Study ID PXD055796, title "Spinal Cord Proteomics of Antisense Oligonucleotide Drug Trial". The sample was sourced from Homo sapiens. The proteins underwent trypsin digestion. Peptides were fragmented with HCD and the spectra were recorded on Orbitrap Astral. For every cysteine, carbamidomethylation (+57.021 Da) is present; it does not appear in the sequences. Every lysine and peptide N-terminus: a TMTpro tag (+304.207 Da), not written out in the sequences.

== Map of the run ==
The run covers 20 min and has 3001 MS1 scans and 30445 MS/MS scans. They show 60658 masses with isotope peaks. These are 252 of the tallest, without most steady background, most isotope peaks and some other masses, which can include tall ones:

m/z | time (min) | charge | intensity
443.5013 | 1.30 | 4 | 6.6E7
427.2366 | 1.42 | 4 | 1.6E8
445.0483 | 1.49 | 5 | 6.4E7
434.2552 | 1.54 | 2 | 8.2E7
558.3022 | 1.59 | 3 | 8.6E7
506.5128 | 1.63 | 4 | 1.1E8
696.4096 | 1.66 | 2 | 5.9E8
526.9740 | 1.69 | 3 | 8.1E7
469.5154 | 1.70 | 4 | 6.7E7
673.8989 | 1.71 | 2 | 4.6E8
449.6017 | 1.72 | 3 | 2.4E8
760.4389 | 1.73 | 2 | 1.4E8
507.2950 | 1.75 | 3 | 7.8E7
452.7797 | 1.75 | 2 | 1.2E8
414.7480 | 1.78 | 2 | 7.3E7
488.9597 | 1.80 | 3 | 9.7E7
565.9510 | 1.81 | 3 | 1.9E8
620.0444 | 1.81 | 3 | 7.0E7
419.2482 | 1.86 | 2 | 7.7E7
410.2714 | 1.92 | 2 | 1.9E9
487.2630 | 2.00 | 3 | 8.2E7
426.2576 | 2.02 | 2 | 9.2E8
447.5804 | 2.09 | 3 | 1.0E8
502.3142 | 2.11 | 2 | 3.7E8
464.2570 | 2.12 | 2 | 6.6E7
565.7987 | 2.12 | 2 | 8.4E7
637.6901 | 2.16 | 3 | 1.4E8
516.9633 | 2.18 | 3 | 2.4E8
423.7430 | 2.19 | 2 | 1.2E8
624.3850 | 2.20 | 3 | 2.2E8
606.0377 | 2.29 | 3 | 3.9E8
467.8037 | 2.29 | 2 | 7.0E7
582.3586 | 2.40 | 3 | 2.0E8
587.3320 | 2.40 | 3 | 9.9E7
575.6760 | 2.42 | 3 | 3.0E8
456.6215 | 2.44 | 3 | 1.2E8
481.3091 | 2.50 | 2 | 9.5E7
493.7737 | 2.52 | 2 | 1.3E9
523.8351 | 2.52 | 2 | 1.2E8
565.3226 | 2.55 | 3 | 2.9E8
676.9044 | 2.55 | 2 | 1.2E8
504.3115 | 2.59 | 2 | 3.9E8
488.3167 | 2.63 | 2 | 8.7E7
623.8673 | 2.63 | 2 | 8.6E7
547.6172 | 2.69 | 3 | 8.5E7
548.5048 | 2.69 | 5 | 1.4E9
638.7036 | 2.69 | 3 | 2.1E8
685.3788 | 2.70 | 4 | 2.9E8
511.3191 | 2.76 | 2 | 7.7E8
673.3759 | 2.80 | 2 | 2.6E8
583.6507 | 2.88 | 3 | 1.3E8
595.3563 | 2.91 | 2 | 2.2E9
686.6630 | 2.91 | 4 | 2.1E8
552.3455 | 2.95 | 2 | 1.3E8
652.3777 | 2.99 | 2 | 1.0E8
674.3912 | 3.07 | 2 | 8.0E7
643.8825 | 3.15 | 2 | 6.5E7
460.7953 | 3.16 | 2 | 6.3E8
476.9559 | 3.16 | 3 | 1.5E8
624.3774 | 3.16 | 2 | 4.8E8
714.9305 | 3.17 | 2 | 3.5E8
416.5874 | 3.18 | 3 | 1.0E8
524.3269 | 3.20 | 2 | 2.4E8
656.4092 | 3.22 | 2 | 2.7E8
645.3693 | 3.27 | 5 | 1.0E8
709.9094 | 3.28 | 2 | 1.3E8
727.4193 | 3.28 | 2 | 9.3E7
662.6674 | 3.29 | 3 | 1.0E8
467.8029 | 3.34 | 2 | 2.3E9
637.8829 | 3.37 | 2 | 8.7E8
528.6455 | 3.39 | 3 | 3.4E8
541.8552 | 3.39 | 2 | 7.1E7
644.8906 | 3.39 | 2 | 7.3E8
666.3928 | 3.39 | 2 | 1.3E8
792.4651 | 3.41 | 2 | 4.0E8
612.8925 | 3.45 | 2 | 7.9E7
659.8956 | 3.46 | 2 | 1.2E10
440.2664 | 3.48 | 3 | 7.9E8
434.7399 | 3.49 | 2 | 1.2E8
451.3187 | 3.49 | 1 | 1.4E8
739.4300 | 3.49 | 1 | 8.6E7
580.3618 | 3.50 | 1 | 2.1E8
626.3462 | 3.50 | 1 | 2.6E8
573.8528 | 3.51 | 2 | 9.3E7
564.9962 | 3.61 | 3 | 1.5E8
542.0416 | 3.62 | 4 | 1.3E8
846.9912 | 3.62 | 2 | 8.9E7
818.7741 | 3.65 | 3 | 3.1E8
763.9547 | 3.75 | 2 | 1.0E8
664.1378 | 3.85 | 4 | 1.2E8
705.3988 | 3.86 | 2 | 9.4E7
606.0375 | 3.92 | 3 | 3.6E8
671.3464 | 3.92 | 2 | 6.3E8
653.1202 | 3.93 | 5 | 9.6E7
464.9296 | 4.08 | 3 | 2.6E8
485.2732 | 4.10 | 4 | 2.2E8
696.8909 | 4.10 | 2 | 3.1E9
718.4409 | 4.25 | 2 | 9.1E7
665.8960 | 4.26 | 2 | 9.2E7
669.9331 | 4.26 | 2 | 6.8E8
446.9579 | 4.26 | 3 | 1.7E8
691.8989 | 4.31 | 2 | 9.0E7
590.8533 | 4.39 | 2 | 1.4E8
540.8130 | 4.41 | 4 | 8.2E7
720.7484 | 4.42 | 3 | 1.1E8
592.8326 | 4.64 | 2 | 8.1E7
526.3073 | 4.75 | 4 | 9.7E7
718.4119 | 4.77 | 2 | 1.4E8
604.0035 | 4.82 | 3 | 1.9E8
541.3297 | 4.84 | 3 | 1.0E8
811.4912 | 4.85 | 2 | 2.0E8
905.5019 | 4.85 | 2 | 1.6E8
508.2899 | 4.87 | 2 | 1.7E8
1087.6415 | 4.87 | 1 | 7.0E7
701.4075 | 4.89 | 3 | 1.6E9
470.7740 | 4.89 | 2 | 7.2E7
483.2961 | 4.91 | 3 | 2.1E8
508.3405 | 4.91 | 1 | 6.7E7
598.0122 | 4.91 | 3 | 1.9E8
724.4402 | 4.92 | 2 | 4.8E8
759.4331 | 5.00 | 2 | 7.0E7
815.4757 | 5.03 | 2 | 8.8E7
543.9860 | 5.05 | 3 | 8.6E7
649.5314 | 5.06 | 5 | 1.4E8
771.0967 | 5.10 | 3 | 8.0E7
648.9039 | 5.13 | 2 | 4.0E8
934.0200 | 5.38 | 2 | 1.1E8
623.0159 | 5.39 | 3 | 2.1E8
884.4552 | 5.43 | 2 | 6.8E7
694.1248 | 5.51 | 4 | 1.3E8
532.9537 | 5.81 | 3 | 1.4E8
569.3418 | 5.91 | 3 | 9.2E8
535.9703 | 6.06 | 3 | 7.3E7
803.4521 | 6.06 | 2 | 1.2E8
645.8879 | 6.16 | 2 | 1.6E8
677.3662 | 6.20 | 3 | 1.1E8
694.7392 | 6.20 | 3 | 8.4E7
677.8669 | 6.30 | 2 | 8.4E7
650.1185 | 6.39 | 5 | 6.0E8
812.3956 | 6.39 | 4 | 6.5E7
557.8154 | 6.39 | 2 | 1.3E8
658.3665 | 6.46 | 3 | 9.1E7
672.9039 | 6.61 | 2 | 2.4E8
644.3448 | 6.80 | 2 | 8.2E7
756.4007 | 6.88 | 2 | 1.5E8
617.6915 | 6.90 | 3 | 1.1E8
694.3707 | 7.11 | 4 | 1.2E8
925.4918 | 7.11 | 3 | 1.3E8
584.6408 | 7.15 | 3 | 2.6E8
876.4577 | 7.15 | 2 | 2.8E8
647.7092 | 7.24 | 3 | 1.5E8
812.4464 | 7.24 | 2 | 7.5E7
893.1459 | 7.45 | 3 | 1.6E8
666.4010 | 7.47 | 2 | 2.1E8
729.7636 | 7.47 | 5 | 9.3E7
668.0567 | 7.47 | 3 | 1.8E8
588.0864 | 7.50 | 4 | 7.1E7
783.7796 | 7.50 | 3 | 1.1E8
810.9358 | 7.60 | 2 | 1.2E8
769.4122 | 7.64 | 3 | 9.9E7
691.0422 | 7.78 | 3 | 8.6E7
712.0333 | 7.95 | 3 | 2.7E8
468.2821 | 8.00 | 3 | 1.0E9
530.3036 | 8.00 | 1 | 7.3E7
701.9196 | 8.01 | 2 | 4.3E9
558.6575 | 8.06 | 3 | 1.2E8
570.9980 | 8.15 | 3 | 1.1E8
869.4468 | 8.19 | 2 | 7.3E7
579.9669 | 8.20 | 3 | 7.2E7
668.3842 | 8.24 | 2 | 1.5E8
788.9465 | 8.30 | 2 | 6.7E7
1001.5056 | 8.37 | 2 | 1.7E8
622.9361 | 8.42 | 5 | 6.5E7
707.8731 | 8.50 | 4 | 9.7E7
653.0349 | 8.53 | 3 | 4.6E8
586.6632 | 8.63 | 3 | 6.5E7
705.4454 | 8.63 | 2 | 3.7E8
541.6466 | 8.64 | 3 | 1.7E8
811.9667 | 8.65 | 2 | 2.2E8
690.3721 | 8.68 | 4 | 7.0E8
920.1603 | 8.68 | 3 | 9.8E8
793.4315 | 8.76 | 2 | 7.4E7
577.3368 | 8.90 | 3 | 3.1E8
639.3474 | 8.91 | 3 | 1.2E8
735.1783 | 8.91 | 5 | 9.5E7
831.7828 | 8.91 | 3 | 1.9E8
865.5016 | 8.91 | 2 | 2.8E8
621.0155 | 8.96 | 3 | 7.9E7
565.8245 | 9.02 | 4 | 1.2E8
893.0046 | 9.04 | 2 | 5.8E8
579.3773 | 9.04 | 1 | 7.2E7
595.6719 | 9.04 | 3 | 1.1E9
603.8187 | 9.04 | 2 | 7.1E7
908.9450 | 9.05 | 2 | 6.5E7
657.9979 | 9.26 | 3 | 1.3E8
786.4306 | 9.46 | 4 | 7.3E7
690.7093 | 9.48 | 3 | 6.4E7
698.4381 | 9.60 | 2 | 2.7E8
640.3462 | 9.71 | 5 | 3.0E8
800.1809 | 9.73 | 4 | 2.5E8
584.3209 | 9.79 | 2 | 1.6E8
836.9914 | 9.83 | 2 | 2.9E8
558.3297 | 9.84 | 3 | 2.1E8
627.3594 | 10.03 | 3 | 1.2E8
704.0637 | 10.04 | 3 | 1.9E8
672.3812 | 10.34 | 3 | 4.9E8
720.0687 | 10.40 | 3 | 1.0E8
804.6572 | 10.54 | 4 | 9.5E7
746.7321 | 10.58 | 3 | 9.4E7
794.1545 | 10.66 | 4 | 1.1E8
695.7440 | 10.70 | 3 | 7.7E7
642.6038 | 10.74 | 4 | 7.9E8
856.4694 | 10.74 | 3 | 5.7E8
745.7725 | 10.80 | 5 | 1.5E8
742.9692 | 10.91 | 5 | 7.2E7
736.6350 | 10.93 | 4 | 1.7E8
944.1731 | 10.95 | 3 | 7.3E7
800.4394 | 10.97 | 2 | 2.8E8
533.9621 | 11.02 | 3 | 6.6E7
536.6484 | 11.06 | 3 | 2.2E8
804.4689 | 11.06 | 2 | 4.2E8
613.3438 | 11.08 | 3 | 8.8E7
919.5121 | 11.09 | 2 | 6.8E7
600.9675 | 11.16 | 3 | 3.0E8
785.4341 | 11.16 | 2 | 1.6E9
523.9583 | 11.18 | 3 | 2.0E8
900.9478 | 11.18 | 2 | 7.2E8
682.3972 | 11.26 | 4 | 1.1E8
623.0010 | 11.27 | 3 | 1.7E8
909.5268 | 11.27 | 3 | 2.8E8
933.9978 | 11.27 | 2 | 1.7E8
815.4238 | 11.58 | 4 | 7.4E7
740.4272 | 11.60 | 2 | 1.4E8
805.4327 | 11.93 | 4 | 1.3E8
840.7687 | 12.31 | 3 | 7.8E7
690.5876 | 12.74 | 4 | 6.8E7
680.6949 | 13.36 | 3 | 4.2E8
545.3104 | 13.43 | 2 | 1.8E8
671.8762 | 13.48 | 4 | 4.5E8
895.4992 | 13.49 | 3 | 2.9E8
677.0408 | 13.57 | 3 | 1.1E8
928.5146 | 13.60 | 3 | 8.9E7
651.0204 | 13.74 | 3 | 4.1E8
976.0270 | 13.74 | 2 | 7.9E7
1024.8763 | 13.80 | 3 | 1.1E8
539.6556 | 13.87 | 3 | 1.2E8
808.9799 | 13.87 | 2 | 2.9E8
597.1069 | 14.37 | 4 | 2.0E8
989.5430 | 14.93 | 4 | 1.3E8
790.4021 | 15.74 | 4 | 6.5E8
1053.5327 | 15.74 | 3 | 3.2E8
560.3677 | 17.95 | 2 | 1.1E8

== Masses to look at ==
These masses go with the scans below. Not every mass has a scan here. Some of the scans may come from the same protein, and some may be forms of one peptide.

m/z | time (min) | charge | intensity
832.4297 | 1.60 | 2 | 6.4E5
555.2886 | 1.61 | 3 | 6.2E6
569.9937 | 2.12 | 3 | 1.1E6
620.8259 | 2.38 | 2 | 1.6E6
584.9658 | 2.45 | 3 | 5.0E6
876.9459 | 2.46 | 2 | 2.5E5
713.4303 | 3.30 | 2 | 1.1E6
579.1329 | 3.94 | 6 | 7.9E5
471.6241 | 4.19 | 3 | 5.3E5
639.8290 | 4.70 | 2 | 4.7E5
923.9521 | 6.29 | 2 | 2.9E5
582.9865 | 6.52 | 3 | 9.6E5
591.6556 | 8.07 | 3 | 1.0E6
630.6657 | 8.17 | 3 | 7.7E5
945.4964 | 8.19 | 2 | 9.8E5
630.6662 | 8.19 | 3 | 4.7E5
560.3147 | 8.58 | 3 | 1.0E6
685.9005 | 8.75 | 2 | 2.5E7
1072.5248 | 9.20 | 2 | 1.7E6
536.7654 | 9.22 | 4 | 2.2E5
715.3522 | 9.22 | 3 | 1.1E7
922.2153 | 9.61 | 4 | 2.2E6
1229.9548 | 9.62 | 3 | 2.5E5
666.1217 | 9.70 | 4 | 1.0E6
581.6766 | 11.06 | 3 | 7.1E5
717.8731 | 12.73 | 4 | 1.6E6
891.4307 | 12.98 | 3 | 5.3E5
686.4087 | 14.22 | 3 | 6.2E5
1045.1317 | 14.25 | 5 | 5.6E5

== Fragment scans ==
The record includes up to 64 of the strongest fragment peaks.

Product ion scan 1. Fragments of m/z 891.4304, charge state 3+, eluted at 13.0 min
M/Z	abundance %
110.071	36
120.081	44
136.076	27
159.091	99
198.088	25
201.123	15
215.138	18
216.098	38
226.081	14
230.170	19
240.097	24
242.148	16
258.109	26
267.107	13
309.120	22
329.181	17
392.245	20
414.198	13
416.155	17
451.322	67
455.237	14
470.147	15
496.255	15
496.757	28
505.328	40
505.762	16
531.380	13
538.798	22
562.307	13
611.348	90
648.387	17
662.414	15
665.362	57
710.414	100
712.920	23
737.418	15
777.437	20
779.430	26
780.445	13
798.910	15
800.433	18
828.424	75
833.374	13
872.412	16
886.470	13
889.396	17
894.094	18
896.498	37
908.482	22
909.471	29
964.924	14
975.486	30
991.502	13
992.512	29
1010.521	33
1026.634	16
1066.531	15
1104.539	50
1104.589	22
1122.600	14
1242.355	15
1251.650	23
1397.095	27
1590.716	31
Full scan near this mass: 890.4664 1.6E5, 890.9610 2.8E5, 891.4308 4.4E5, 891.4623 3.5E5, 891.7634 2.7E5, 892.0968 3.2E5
What each peak is:
710.41,y(3)
159.09,immonium W
611.35,y(2)
828.42,b(4)
451.32,y(1)
665.36,b(3)
1104.54,b(6)
120.08,immonium F
505.33,b(2)
896.50,y(4)
1590.72,b(10)
975.49,b(5)
136.08,immonium Y
258.11,internal EQ
240.10,internal EQ-H2O
392.25,b(1)
800.43,a(4)
416.16,internal NDW
Best match: SICYFEQENDWWVCK
Chance of being right: 0.99

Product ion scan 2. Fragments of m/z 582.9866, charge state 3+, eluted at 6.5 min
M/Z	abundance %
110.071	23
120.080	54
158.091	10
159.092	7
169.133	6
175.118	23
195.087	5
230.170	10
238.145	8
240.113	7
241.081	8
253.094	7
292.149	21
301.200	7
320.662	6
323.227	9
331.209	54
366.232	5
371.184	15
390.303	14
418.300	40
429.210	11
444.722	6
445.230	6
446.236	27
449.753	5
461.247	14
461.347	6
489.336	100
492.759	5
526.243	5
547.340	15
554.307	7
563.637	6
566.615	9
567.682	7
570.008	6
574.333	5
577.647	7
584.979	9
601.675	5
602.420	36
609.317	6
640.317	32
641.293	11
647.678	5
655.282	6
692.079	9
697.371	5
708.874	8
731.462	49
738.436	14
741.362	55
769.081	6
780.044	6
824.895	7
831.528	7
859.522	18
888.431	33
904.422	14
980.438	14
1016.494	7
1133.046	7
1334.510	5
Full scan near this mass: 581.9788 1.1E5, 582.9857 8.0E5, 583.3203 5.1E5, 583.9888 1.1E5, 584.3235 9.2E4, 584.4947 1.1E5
What each peak is:
489.34,b(2)
741.36,y(7)
331.21,y(3)
120.08,immonium F
731.46,b(4)
418.30,b(1)
602.42,b(3)
888.43,y(8)
640.32,y(6)
446.24,y(4)
175.12,y(1)
110.07,immonium H
292.15,y(5) 2+
859.52,b(5)
371.18,y(7) 2+
390.30,a(1)
429.21,y(4)-NH3
158.09,y(1)-NH3
708.87,b(10) 2+
253.09,internal HD
831.53,a(5)
1016.49,y(9)
320.66,y(6) 2+
444.72,y(8) 2+
461.35,a(2)
195.09,internal GH
Best match: LALEQFTGHDGVR
Chance of being right: 0.99

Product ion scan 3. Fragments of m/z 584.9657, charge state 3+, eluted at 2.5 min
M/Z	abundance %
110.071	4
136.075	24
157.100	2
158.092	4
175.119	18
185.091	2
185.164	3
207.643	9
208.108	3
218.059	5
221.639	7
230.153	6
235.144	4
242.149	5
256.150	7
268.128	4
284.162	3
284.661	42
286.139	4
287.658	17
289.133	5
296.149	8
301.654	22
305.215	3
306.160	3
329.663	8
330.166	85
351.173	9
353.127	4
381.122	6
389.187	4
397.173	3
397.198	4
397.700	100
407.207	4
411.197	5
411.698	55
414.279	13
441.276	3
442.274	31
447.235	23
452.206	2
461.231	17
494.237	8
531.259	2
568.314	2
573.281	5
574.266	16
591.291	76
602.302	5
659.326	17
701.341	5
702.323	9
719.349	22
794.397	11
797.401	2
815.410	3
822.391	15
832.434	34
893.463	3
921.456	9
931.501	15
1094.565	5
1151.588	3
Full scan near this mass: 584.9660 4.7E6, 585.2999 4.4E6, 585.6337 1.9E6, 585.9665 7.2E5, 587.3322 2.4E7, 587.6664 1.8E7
What each peak is:
330.17,b(3) 2+
591.29,y(5)
411.70,b(4) 2+
832.43,y(7)
442.27,b(1)
136.08,immonium Y
301.65,b(2) 2+
719.35,y(6)
175.12,y(1)
659.33,b(3)
461.23,b(5) 2+
574.27,y(5)-NH3
931.50,y(8)
822.39,b(4)
414.28,a(1)
794.40,a(4)
351.17,y(6)-H2O 2+
921.46,b(5)
702.32,y(6)-NH3
494.24,y(4)
296.15,y(5) 2+
221.64,b(1) 2+
381.12,internal CGY
701.34,y(6)-H2O
1094.57,y(9)
218.06,internal CG
289.13,y(2)-NH3
242.15,internal LQ
602.30,b(2)
573.28,y(5)-H2O
286.14,internal PST
407.21,y(3)
158.09,y(1)-NH3
268.13,internal PST-H2O
110.07,immonium H
893.46,a(5)
305.22,cleaved tag
815.41,y(7)-NH3
1151.59,y(10)
306.16,y(2)
185.09,internal PS
Best match: HCGYVLQPSTMR
Chance of being right: 0.99

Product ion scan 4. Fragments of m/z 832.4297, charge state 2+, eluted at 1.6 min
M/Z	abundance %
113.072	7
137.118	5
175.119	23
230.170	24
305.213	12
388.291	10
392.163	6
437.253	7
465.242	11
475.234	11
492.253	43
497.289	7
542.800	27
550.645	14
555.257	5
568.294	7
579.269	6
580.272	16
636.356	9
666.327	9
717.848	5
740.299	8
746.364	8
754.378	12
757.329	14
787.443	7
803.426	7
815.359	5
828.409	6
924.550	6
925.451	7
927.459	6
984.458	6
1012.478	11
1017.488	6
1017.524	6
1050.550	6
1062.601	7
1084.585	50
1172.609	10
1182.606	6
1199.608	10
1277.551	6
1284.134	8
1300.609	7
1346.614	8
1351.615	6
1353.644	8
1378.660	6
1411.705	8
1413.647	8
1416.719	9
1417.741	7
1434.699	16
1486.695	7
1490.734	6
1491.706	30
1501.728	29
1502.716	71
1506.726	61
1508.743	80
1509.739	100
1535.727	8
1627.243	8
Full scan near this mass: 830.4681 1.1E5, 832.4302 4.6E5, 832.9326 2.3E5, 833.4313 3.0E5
What each peak is:
1084.59,y(6)
492.25,y(4)
542.80,y(6) 2+
175.12,y(1)
580.27,b(2)
305.21,cleaved tag
475.23,y(4)-NH3
465.24,b(1)
1199.61,y(7)
1172.61,b(4)
740.30,b(3)
437.25,a(1)
1182.61,y(7)-NH3
924.55,y(5)
Best match: CDCKPGYR
Chance of being right: 0.98

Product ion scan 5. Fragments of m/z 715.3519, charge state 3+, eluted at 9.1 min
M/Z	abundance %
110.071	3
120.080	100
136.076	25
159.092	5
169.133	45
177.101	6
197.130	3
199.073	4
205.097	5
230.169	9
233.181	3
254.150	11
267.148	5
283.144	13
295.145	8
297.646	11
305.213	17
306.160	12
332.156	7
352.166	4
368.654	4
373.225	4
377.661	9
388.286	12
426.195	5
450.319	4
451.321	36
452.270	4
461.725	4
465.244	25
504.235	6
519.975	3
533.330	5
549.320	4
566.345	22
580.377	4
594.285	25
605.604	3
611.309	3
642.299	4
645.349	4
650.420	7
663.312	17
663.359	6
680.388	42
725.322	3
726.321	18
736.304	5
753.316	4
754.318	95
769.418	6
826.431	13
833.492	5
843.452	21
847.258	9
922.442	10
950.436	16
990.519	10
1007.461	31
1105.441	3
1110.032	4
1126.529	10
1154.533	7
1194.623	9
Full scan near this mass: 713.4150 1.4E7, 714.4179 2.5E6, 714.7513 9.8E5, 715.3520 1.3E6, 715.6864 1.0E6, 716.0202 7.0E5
What each peak is:
120.08,immonium F
754.32,b(3)
169.13,internal PV-CO
680.39,y(3)
451.32,y(1)
1007.46,b(6)
136.08,immonium Y
594.29,b(2)
465.24,b(1)
566.35,y(2)
843.45,y(4)
726.32,a(3)
305.21,cleaved tag
950.44,b(5)
826.43,y(4)-NH3
254.15,internal PVG
1126.53,a(7)
922.44,a(5)
990.52,y(5)
1194.62,y(7)
295.15,internal FF
1154.53,b(7)
177.10,internal GF-CO
663.36,y(3)-NH3
267.15,internal FF-CO
205.10,internal GF
736.30,b(3)-H2O
352.17,internal GFF
549.32,y(2)-NH3
197.13,internal PV
Best match: CECPVGFFYNDK
Chance of being right: 0.99

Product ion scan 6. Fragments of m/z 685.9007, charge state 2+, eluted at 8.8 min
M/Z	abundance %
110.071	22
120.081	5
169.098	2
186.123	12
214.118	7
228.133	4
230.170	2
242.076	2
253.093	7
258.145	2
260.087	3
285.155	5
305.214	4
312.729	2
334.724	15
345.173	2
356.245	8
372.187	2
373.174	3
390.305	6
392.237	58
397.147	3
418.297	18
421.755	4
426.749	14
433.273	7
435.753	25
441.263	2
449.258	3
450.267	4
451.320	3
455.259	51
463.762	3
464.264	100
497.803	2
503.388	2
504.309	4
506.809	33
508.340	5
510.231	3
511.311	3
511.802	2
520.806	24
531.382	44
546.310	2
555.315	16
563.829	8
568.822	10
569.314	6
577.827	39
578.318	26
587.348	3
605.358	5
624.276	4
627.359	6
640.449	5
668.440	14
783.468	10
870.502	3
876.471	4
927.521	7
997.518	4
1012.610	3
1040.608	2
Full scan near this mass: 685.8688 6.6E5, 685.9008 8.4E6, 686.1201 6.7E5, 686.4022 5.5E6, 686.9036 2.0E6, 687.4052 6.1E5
What each peak is:
464.26,b(6) 2+
455.26,b(6)-H2O 2+
531.38,b(2)
577.83,b(8) 2+
435.75,b(5) 2+
520.81,b(7) 2+
110.07,immonium H
418.30,b(1)
426.75,b(5)-H2O 2+
668.44,b(3)
186.12,internal NV-CO
783.47,b(4)
568.82,b(8)-H2O 2+
214.12,internal NV
927.52,b(6)
253.09,internal HD
569.31,b(8)-NH3 2+
390.31,a(1)
627.36,b(9) 2+
640.45,a(3)
285.16,internal GLN
228.13,internal LN
305.21,cleaved tag
1012.61,a(7)
397.15,internal HDSG
870.50,b(5)
260.09,internal DSG
373.17,internal DSGL
242.08,internal DSG-H2O
258.15,internal SGL
1040.61,b(7)
503.39,a(2)
511.80,b(7)-H2O 2+
372.19,internal SGLN
Best match: LLHDSGLNVV
Chance of being right: 0.99

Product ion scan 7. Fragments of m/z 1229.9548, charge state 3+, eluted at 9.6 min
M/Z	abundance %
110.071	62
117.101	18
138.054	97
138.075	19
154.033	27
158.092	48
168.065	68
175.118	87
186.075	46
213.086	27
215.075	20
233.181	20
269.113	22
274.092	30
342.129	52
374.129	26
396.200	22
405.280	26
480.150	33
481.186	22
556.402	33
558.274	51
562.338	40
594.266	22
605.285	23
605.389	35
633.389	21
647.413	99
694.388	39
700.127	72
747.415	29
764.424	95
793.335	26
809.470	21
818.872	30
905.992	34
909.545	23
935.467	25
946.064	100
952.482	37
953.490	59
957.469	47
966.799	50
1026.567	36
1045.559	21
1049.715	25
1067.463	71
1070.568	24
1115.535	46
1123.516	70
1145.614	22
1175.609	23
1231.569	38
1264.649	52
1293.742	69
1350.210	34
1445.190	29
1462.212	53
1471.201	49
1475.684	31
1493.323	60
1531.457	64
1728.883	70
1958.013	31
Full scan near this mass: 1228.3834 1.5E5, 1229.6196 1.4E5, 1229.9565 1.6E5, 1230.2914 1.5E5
What each peak is:
764.42,b(4)
175.12,y(1)
110.07,immonium H
953.49,y(8) isotope
558.27,y(9) 2+
158.09,y(1)-NH3
1115.54,y(9)
952.48,y(8)
605.29,y(5)
Best match: WTTAPKPTMADELYNQDYPIHSVEDR with an M+2 precursor
Chance of being right: 0.60
Close rivals: something else, 0.40

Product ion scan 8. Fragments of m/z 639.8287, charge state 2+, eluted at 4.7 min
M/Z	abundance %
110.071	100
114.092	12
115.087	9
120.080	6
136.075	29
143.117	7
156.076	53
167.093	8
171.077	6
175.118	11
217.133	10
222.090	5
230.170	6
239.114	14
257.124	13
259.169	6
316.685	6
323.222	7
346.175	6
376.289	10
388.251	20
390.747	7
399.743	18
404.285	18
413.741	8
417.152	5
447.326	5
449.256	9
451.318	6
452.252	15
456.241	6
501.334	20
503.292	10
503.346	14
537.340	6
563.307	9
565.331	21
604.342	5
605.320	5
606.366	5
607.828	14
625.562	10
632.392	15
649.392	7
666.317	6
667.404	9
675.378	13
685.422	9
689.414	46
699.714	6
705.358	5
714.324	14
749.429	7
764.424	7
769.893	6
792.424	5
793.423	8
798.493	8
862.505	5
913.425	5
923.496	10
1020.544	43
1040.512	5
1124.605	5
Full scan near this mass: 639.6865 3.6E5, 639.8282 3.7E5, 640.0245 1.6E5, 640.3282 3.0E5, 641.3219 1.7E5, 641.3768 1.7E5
What each peak is:
110.07,immonium H
156.08,y(1)
565.33,b(2)
501.33,b(2)-CH4SO
452.25,b(1)
714.32,y(6)
607.83,prec-CH4SO 2+
239.11,y(2)-H2O
257.12,y(2)
685.42,b(4)-CH4SO
749.43,b(4)
537.34,a(2)
862.51,b(5)
417.15,y(3)
Best match: M[Oxidation]IPSLCTH
Chance of being right: 0.99

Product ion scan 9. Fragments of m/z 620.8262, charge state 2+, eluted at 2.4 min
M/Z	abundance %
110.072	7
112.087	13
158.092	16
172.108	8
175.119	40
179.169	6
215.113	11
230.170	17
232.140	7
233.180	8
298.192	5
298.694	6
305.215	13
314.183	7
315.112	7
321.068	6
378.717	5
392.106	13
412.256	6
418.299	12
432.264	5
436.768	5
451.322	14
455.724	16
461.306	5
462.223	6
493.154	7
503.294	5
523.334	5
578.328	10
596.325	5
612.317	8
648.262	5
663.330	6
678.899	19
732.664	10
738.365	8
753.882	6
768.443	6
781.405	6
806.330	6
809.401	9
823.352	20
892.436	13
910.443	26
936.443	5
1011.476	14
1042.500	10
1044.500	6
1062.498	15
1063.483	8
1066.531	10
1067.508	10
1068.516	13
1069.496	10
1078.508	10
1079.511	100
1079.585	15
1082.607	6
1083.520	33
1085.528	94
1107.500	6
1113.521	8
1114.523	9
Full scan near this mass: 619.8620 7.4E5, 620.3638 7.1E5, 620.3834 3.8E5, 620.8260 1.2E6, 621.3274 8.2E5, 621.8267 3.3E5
What each peak is:
175.12,y(1)
910.44,b(5)
823.35,y(7)
158.09,y(1)-NH3
892.44,b(5)-H2O
305.22,cleaved tag
112.09,immonium R-NH3
392.11,internal CCA
418.30,b(1)
215.11,y(2)-NH3
1066.53,b(7)
578.33,b(2)
809.40,b(4)
738.37,b(3)
612.32,prec-NH3 2+
493.15,internal CCAT
232.14,y(2)
314.18,y(3)-NH3
806.33,y(7)-NH3
663.33,y(6)
781.41,a(4)
503.29,y(5)
432.26,y(4)
Best match: LCCATVGR
Chance of being right: 0.99

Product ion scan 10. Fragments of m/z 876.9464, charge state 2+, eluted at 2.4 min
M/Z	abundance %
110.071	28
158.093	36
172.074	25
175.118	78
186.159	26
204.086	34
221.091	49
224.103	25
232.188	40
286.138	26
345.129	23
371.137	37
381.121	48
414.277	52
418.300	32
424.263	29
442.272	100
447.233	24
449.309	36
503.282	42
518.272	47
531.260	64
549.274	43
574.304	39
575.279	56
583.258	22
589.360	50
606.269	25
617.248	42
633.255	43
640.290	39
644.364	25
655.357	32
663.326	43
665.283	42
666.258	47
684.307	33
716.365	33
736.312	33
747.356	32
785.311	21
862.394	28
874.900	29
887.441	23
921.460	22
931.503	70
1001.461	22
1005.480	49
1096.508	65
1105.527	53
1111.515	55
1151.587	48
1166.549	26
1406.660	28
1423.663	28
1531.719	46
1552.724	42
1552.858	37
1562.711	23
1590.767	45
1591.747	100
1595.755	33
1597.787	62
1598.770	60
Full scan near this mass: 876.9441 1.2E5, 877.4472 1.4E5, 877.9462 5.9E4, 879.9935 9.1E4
Same neutral mass as scan 3, in a different charge state and at about the same time. Shared peaks include that scan's b(1), b(5), y(1), y(8) and y(10).
What each peak is:
442.27,b(1)
175.12,y(1)
931.50,y(8)
414.28,a(1)
1151.59,y(10)
574.30,a(2)
158.09,y(1)-NH3
110.07,immonium H
921.46,b(5)
Best match: HCGYVLQPSTMR
Chance of being right: 0.90

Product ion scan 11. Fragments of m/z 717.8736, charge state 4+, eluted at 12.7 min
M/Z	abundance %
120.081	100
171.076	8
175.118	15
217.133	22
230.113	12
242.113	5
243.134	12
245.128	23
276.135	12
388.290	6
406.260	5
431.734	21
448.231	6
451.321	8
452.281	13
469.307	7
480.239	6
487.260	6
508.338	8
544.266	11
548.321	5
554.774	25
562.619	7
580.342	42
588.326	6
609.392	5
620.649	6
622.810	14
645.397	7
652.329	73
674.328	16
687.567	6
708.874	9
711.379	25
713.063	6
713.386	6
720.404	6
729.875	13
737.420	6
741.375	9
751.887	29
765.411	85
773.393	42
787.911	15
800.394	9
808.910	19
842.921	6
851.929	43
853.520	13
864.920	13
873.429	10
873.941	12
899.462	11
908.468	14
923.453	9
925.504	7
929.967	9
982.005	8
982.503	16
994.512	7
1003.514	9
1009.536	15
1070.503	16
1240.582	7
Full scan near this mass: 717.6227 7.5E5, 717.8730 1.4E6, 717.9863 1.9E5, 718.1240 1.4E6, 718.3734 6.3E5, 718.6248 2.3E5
What each peak is:
120.08,immonium F
765.41,b(4)
652.33,b(3)
674.33,y(5)
1070.50,y(9)-NH3
1009.54,b(6)
175.12,y(1)
544.27,y(9) 2+
994.51,y(17)-NH3 2+
737.42,a(4)
448.23,y(3)
480.24,y(7) 2+
406.26,b(1)
Best match: TMDLPFLEASTLRAGERPELCR with an M+2 precursor
Chance of being right: 0.90

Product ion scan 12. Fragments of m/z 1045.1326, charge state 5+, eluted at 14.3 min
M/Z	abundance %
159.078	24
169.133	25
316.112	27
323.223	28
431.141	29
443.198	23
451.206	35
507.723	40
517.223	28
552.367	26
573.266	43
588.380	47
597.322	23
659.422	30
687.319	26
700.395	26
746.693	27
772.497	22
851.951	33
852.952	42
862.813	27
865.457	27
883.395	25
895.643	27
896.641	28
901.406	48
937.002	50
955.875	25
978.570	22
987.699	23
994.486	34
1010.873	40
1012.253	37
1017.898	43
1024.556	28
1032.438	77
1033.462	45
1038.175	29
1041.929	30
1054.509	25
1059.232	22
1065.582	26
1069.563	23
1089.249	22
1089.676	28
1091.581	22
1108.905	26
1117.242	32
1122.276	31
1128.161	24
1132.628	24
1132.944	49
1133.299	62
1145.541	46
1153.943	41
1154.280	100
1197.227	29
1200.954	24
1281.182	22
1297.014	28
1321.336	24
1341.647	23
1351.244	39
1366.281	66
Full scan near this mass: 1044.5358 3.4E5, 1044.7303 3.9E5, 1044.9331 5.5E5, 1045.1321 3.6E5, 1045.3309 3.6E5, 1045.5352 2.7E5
What each peak is:
1154.28,y(26) 3+ isotope
1032.44,b(6)
901.41,b(5)
588.38,y(2)
1145.54,b(7)
1153.94,y(26) 3+
659.42,y(3)
1089.68,y(7)
883.40,b(5)-H2O
772.50,y(4)
Best match: DYCGTMIIDGEEAPVAYTLDDTKPEGNYAAIM[Oxidation]GFILAHK with an M+3 precursor
Chance of being right: 0.45
Close rivals: DYCGTMIIDGEEAP[Oxidation]VAYTLDDTKPEGNYAAIMGFILAHK with an M+3 precursor, 0.10; DYCGTMIIDGEEAPVAYTLDDTKP[Oxidation]EGNYAAIMGFILAHK with an M+3 precursor, 0.10; something else, 0.35
Same sequence; the site is what is uncertain.

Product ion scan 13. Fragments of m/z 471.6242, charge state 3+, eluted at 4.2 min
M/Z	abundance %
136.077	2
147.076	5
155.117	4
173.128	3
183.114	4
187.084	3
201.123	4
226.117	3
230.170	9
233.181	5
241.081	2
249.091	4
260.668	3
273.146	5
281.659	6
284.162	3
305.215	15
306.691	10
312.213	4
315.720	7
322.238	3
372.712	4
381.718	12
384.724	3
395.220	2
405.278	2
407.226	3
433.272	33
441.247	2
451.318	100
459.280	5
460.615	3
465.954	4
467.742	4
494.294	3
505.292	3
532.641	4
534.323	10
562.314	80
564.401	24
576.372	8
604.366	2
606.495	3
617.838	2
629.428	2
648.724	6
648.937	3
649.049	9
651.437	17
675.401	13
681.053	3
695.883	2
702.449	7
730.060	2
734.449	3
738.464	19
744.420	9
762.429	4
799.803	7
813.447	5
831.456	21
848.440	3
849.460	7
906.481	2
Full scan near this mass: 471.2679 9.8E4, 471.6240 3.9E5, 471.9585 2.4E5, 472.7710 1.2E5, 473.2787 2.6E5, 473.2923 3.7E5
What each peak is:
451.32,y(1)
562.31,b(2)
433.27,b(1)
564.40,y(2)
831.46,b(5)-H2O
738.46,y(4)
651.44,y(3)
305.22,cleaved tag
675.40,b(3)
534.32,a(2)
744.42,b(4)-H2O
849.46,b(5)
762.43,b(4)
183.11,internal IS-H2O
201.12,internal IS
173.13,internal IS-CO
405.28,a(1)
Best match: QEISSLK
Chance of being right: 0.50
Close rivals: QELSSLK, 0.50
Mass alone cannot separate the I and L versions.

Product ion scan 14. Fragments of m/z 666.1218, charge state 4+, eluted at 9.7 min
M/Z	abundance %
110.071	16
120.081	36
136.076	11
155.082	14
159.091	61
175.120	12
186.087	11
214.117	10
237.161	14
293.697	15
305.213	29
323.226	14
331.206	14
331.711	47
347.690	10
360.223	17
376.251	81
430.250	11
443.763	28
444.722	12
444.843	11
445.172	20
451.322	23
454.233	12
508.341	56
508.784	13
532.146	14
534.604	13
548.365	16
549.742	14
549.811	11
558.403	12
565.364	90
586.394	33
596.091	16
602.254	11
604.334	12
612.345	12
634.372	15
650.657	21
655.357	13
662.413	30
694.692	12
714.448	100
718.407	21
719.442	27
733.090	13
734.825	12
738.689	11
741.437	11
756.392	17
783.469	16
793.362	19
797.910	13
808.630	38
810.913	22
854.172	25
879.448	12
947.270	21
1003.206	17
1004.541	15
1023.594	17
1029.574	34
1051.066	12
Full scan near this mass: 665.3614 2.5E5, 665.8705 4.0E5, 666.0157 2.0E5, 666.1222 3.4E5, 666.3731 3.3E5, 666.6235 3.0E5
What each peak is:
714.45,b(4)
565.36,y(3)
376.25,b(1)
159.09,immonium W
508.34,y(2)
331.71,y(4) 2+
1029.57,b(6)
586.39,b(3)
662.41,y(4)
305.21,cleaved tag
719.44,y(5)
451.32,y(1)
445.17,internal WEE
756.39,b(10)-NH3 2+
360.22,y(5) 2+
155.08,internal GP
558.40,a(3)
186.09,internal QG
Best match: APIQWEERN[Deamidated]VTAIQGPGGK with an M+1 precursor
Chance of being right: 0.70
Close rivals: APIQWEERNVTAIQ[Deamidated]GPGGK with an M+1 precursor, 0.20

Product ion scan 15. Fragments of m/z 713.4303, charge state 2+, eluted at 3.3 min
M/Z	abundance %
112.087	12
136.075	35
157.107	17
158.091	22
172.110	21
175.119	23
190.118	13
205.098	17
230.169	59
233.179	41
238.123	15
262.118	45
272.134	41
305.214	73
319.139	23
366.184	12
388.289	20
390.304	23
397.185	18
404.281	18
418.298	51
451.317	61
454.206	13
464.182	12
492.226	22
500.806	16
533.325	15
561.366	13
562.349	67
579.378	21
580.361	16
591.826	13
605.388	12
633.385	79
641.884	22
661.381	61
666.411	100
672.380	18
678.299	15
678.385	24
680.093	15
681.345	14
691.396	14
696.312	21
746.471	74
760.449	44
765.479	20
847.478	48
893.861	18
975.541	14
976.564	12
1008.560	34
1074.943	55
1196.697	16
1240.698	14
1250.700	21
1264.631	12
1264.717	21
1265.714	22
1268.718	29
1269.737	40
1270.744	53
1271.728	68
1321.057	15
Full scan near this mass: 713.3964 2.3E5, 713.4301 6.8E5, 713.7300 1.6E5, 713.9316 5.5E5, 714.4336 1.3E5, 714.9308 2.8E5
What each peak is:
666.41,y(3)
633.39,a(3)
305.21,cleaved tag
562.35,y(2)-NH3
451.32,y(1)
661.38,b(3)
418.30,b(1)
847.48,b(5)
760.45,b(4)
1008.56,y(6)
390.30,a(1)
579.38,y(2)
765.48,y(4)
975.54,b(6)
561.37,y(2)-H2O
Best match: LNEVSQK
Chance of being right: 0.98

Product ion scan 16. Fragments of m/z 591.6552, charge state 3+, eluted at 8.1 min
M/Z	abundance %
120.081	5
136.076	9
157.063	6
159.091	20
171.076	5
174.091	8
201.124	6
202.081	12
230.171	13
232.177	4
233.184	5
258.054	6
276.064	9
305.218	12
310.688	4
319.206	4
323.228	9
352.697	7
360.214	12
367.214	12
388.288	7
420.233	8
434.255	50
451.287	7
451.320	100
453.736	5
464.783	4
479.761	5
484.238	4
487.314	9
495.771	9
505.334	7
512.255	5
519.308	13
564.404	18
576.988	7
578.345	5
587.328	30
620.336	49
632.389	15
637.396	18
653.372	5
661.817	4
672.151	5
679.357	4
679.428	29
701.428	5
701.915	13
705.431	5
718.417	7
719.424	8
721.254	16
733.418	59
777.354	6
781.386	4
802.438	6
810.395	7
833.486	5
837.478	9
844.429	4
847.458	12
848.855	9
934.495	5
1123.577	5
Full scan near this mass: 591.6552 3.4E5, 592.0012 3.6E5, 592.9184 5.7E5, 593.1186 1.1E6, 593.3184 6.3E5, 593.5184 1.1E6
What each peak is:
451.32,y(1)
733.42,b(3)
434.26,b(1)
620.34,b(2)
679.43,y(3)
159.09,immonium W
564.40,y(2)
202.08,internal NS
847.46,b(4)
276.06,internal CD
420.23,y(4) 2+
705.43,a(3)
512.26,y(6)-NH3 2+
934.50,b(5)
Best match: EWLNSCDLK
Chance of being right: 0.99

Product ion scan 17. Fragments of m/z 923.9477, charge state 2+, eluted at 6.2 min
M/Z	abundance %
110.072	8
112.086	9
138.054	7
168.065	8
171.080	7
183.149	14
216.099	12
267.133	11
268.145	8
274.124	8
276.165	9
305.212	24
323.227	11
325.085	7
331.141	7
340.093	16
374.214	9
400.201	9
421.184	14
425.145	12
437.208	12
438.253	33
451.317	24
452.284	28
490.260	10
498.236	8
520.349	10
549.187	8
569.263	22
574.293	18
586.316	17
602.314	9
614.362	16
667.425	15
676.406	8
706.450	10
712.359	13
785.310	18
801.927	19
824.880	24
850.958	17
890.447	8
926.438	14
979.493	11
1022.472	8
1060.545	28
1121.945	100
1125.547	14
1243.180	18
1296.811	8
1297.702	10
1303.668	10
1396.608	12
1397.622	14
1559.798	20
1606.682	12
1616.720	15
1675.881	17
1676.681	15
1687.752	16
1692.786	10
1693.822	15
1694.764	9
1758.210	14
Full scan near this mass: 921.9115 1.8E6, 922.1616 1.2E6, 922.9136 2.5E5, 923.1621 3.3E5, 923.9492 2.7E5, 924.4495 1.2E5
What each peak is:
452.28,b(1)
305.21,cleaved tag
574.29,y(6)
979.49,b(6)
374.21,y(4)
112.09,immonium R-NH3
1022.47,y(10)
Best match: FVCNPGYMAEGAAR
Chance of being right: 0.90

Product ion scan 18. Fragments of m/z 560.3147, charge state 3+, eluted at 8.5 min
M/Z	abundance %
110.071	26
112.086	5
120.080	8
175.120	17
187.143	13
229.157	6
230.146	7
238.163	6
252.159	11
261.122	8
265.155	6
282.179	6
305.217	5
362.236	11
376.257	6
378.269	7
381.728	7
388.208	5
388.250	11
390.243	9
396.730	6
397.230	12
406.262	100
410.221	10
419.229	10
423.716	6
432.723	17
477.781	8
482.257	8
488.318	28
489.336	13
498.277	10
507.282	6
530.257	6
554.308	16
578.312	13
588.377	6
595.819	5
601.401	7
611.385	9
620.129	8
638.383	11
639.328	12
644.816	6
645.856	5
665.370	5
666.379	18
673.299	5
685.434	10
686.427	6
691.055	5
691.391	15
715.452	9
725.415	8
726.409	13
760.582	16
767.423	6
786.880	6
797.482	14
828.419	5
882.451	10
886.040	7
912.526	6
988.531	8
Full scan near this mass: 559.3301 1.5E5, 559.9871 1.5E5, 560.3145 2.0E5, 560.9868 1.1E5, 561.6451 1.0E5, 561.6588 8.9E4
What each peak is:
406.26,b(1)
488.32,y(4)
666.38,b(3)
175.12,y(1)
554.31,prec-H2O 3+
797.48,y(7)
638.38,a(3)
882.45,b(5)
498.28,y(9)-H2O 2+
390.24,y(7)-H2O 2+
601.40,y(5)
378.27,a(1)
767.42,b(4)
507.28,y(9) 2+
912.53,y(8)
112.09,immonium R-NH3
Best match: TPYTDVN[Ammonia-loss]IVTIR
Chance of being right: 0.65
Close rivals: something else, 0.35

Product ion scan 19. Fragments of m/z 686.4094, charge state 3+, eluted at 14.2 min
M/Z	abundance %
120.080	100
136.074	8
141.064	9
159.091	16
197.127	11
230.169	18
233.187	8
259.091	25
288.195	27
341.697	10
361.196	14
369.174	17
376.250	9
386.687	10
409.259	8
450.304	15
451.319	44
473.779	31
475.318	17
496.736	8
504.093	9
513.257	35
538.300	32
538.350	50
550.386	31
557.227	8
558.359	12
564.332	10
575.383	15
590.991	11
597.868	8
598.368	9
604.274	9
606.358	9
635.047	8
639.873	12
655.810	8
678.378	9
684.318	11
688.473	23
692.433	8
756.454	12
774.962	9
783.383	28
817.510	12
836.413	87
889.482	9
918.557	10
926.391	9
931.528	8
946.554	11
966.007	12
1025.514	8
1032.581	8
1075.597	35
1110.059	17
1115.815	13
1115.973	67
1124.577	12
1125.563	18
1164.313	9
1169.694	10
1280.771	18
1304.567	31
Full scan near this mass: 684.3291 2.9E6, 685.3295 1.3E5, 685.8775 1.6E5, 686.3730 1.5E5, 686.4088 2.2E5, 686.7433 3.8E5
What each peak is:
451.32,y(1)
550.39,y(2)
783.38,b(4)
688.47,y(3)-H2O
1124.58,b(7)
774.96,y(10)-NH3 2+
1025.51,b(6)
136.07,immonium Y
Best match: DAYELEVLLRVK with an M+1 precursor
Chance of being right: 0.60
Close rivals: something else, 0.40

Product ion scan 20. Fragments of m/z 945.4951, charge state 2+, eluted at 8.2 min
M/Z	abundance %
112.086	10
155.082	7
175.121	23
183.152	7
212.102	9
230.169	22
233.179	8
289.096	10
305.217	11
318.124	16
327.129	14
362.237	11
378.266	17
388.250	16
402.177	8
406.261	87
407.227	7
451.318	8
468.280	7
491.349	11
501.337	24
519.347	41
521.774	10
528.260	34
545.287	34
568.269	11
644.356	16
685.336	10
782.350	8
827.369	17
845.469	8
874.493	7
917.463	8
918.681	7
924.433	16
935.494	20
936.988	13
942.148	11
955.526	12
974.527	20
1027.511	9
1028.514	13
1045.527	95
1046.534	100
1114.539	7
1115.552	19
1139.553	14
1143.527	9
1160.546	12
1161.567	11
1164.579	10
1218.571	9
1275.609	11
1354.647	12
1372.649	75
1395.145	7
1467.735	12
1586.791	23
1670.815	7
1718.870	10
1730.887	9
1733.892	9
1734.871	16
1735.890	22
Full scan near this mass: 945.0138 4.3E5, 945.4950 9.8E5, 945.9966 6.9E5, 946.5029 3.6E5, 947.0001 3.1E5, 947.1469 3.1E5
What each peak is:
1046.53,y(8) isotope
1045.53,y(8)
406.26,b(1)
519.35,b(2)
545.29,y(4)
528.26,y(4)-NH3
501.34,b(2)-H2O
175.12,y(1)
1115.55,b(8)-H2O
378.27,a(1)
644.36,y(5)
318.12,y(2)-NH3
327.13,internal PGGN[Deamidated]
936.99,prec-NH3 2+
955.53,b(7)-H2O
1160.55,y(9)
305.22,cleaved tag
491.35,a(2)
289.10,internal QC
112.09,immonium R-NH3
1143.53,y(9)-NH3
212.10,internal PGG
845.47,b(6)
917.46,y(7)
155.08,internal PG
Best match: TLPGGN[Deamidated]QCIVPICR
Chance of being right: 0.99

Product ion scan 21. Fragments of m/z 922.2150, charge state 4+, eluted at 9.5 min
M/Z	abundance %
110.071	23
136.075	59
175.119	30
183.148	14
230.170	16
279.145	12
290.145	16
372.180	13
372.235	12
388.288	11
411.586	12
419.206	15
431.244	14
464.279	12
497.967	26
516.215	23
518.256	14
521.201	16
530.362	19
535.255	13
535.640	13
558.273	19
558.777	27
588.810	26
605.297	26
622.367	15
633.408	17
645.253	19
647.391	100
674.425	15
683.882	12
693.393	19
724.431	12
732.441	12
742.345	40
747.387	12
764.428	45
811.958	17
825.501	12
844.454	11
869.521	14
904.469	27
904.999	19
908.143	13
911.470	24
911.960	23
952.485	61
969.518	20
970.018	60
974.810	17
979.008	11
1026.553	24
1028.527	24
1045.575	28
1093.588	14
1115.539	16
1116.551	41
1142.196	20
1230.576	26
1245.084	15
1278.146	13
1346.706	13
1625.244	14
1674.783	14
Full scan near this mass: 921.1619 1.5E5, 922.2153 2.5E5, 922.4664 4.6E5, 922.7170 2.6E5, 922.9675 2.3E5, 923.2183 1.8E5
What each peak is:
647.39,b(6) 2+
952.49,y(8)
136.08,immonium Y
764.43,b(4)
742.35,y(6)
175.12,y(1)
558.78,y(9) 2+ isotope
605.30,y(5)
1230.58,y(10)
110.07,immonium H
516.22,internal PTMAD
969.52,b(12) 2+
558.27,y(9) 2+
693.39,b(3)
530.36,internal PK
645.25,internal PTMADE
905.00,b(11) 2+
811.96,b(9) 2+
974.81,y(22) 3+
1115.54,y(9)
290.15,y(2)
521.20,internal YNQD
419.21,y(7)-H2O 2+
518.26,y(4)
Best match: WTTAPKPTMADELYNQDYPIHSVEDR
Chance of being right: 0.99

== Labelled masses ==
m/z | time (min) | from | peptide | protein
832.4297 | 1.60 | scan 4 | CDCKPGYR | FBN1
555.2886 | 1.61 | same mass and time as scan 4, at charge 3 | CDCKPGYR | FBN1
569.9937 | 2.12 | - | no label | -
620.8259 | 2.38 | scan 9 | LCCATVGR | FBN1 (or a close relative)
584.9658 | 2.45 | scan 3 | HCGYVLQPSTMR | PLCG1
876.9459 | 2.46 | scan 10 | HCGYVLQPSTMR | PLCG1
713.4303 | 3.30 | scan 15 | LNEVSQK | FBN1
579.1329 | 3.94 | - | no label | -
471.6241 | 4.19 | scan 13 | QEISSLK (I or L uncertain) | MPRIP (or a close relative)
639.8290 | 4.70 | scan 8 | M[Oxidation]IPSLCTH | FBN1
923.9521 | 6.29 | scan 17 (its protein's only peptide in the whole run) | FVCNPGYMAEGAAR | CSMD2 (rests on one peptide)
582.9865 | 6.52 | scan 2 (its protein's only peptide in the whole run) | LALEQFTGHDGVR | TECPR1 (rests on one peptide)
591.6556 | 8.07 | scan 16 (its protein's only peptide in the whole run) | EWLNSCDLK | SUPT16H (rests on one peptide)
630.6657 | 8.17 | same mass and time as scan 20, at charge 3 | TLPGGN[Deamidated]QCIVPICR | FBN1 (or a close relative)
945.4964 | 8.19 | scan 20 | TLPGGN[Deamidated]QCIVPICR | FBN1 (or a close relative)
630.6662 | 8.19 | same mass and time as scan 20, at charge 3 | TLPGGN[Deamidated]QCIVPICR | FBN1 (or a close relative)
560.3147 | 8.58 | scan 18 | TPYTDVN[Ammonia-loss]IVTIR (uncertain) | IDH3A, if the peptide is right
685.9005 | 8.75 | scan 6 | LLHDSGLNVV | MAOB
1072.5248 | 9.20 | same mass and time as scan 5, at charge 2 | CECPVGFFYNDK | FBN1
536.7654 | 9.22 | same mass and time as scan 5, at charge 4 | CECPVGFFYNDK | FBN1
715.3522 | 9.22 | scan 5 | CECPVGFFYNDK | FBN1
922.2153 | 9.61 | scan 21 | WTTAPKPTMADELYNQDYPIHSVEDR | GATM
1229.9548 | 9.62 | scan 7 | WTTAPKPTMADELYNQDYPIHSVEDR with an M+2 precursor (uncertain) | GATM, if the peptide is right
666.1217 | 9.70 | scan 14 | APIQWEERN[Deamidated]VTAIQGPGGK with an M+1 precursor (uncertain) | IDH3A
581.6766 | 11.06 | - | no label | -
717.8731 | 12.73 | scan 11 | TMDLPFLEASTLRAGERPELCR with an M+2 precursor | PLCG1
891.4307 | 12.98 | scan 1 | SICYFEQENDWWVCK | ARPC1B
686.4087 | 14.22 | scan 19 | DAYELEVLLRVK with an M+1 precursor (uncertain) | MPRIP, if the peptide is right
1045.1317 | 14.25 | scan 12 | DYCGTMIIDGEEAPVAYTLDDTKPEGNYAAIM[Oxidation]GFILAHK with an M+3 precursor (only a guess) | MAOB, if the peptide is right

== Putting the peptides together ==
- Scans 3, 10 and 11: 2 peptides of 1-phosphatidylinositol 4,5-bisphosphate phosphodiesterase gamma-1 (PLCG1, P19174). These scans cover residues 227-248 and 1059-1070 of its 1290 residues.
- Scans 4, 5, 8, 9, 15 and 20: 6 peptides of Fibrillin-1 (FBN1, P35555). These scans cover residues 73-86, 208-215, 279-285, 1034-1041, 1791-1802 and 1833-1840 of its 2871 residues. 2 of the peptides could also come from a close relative.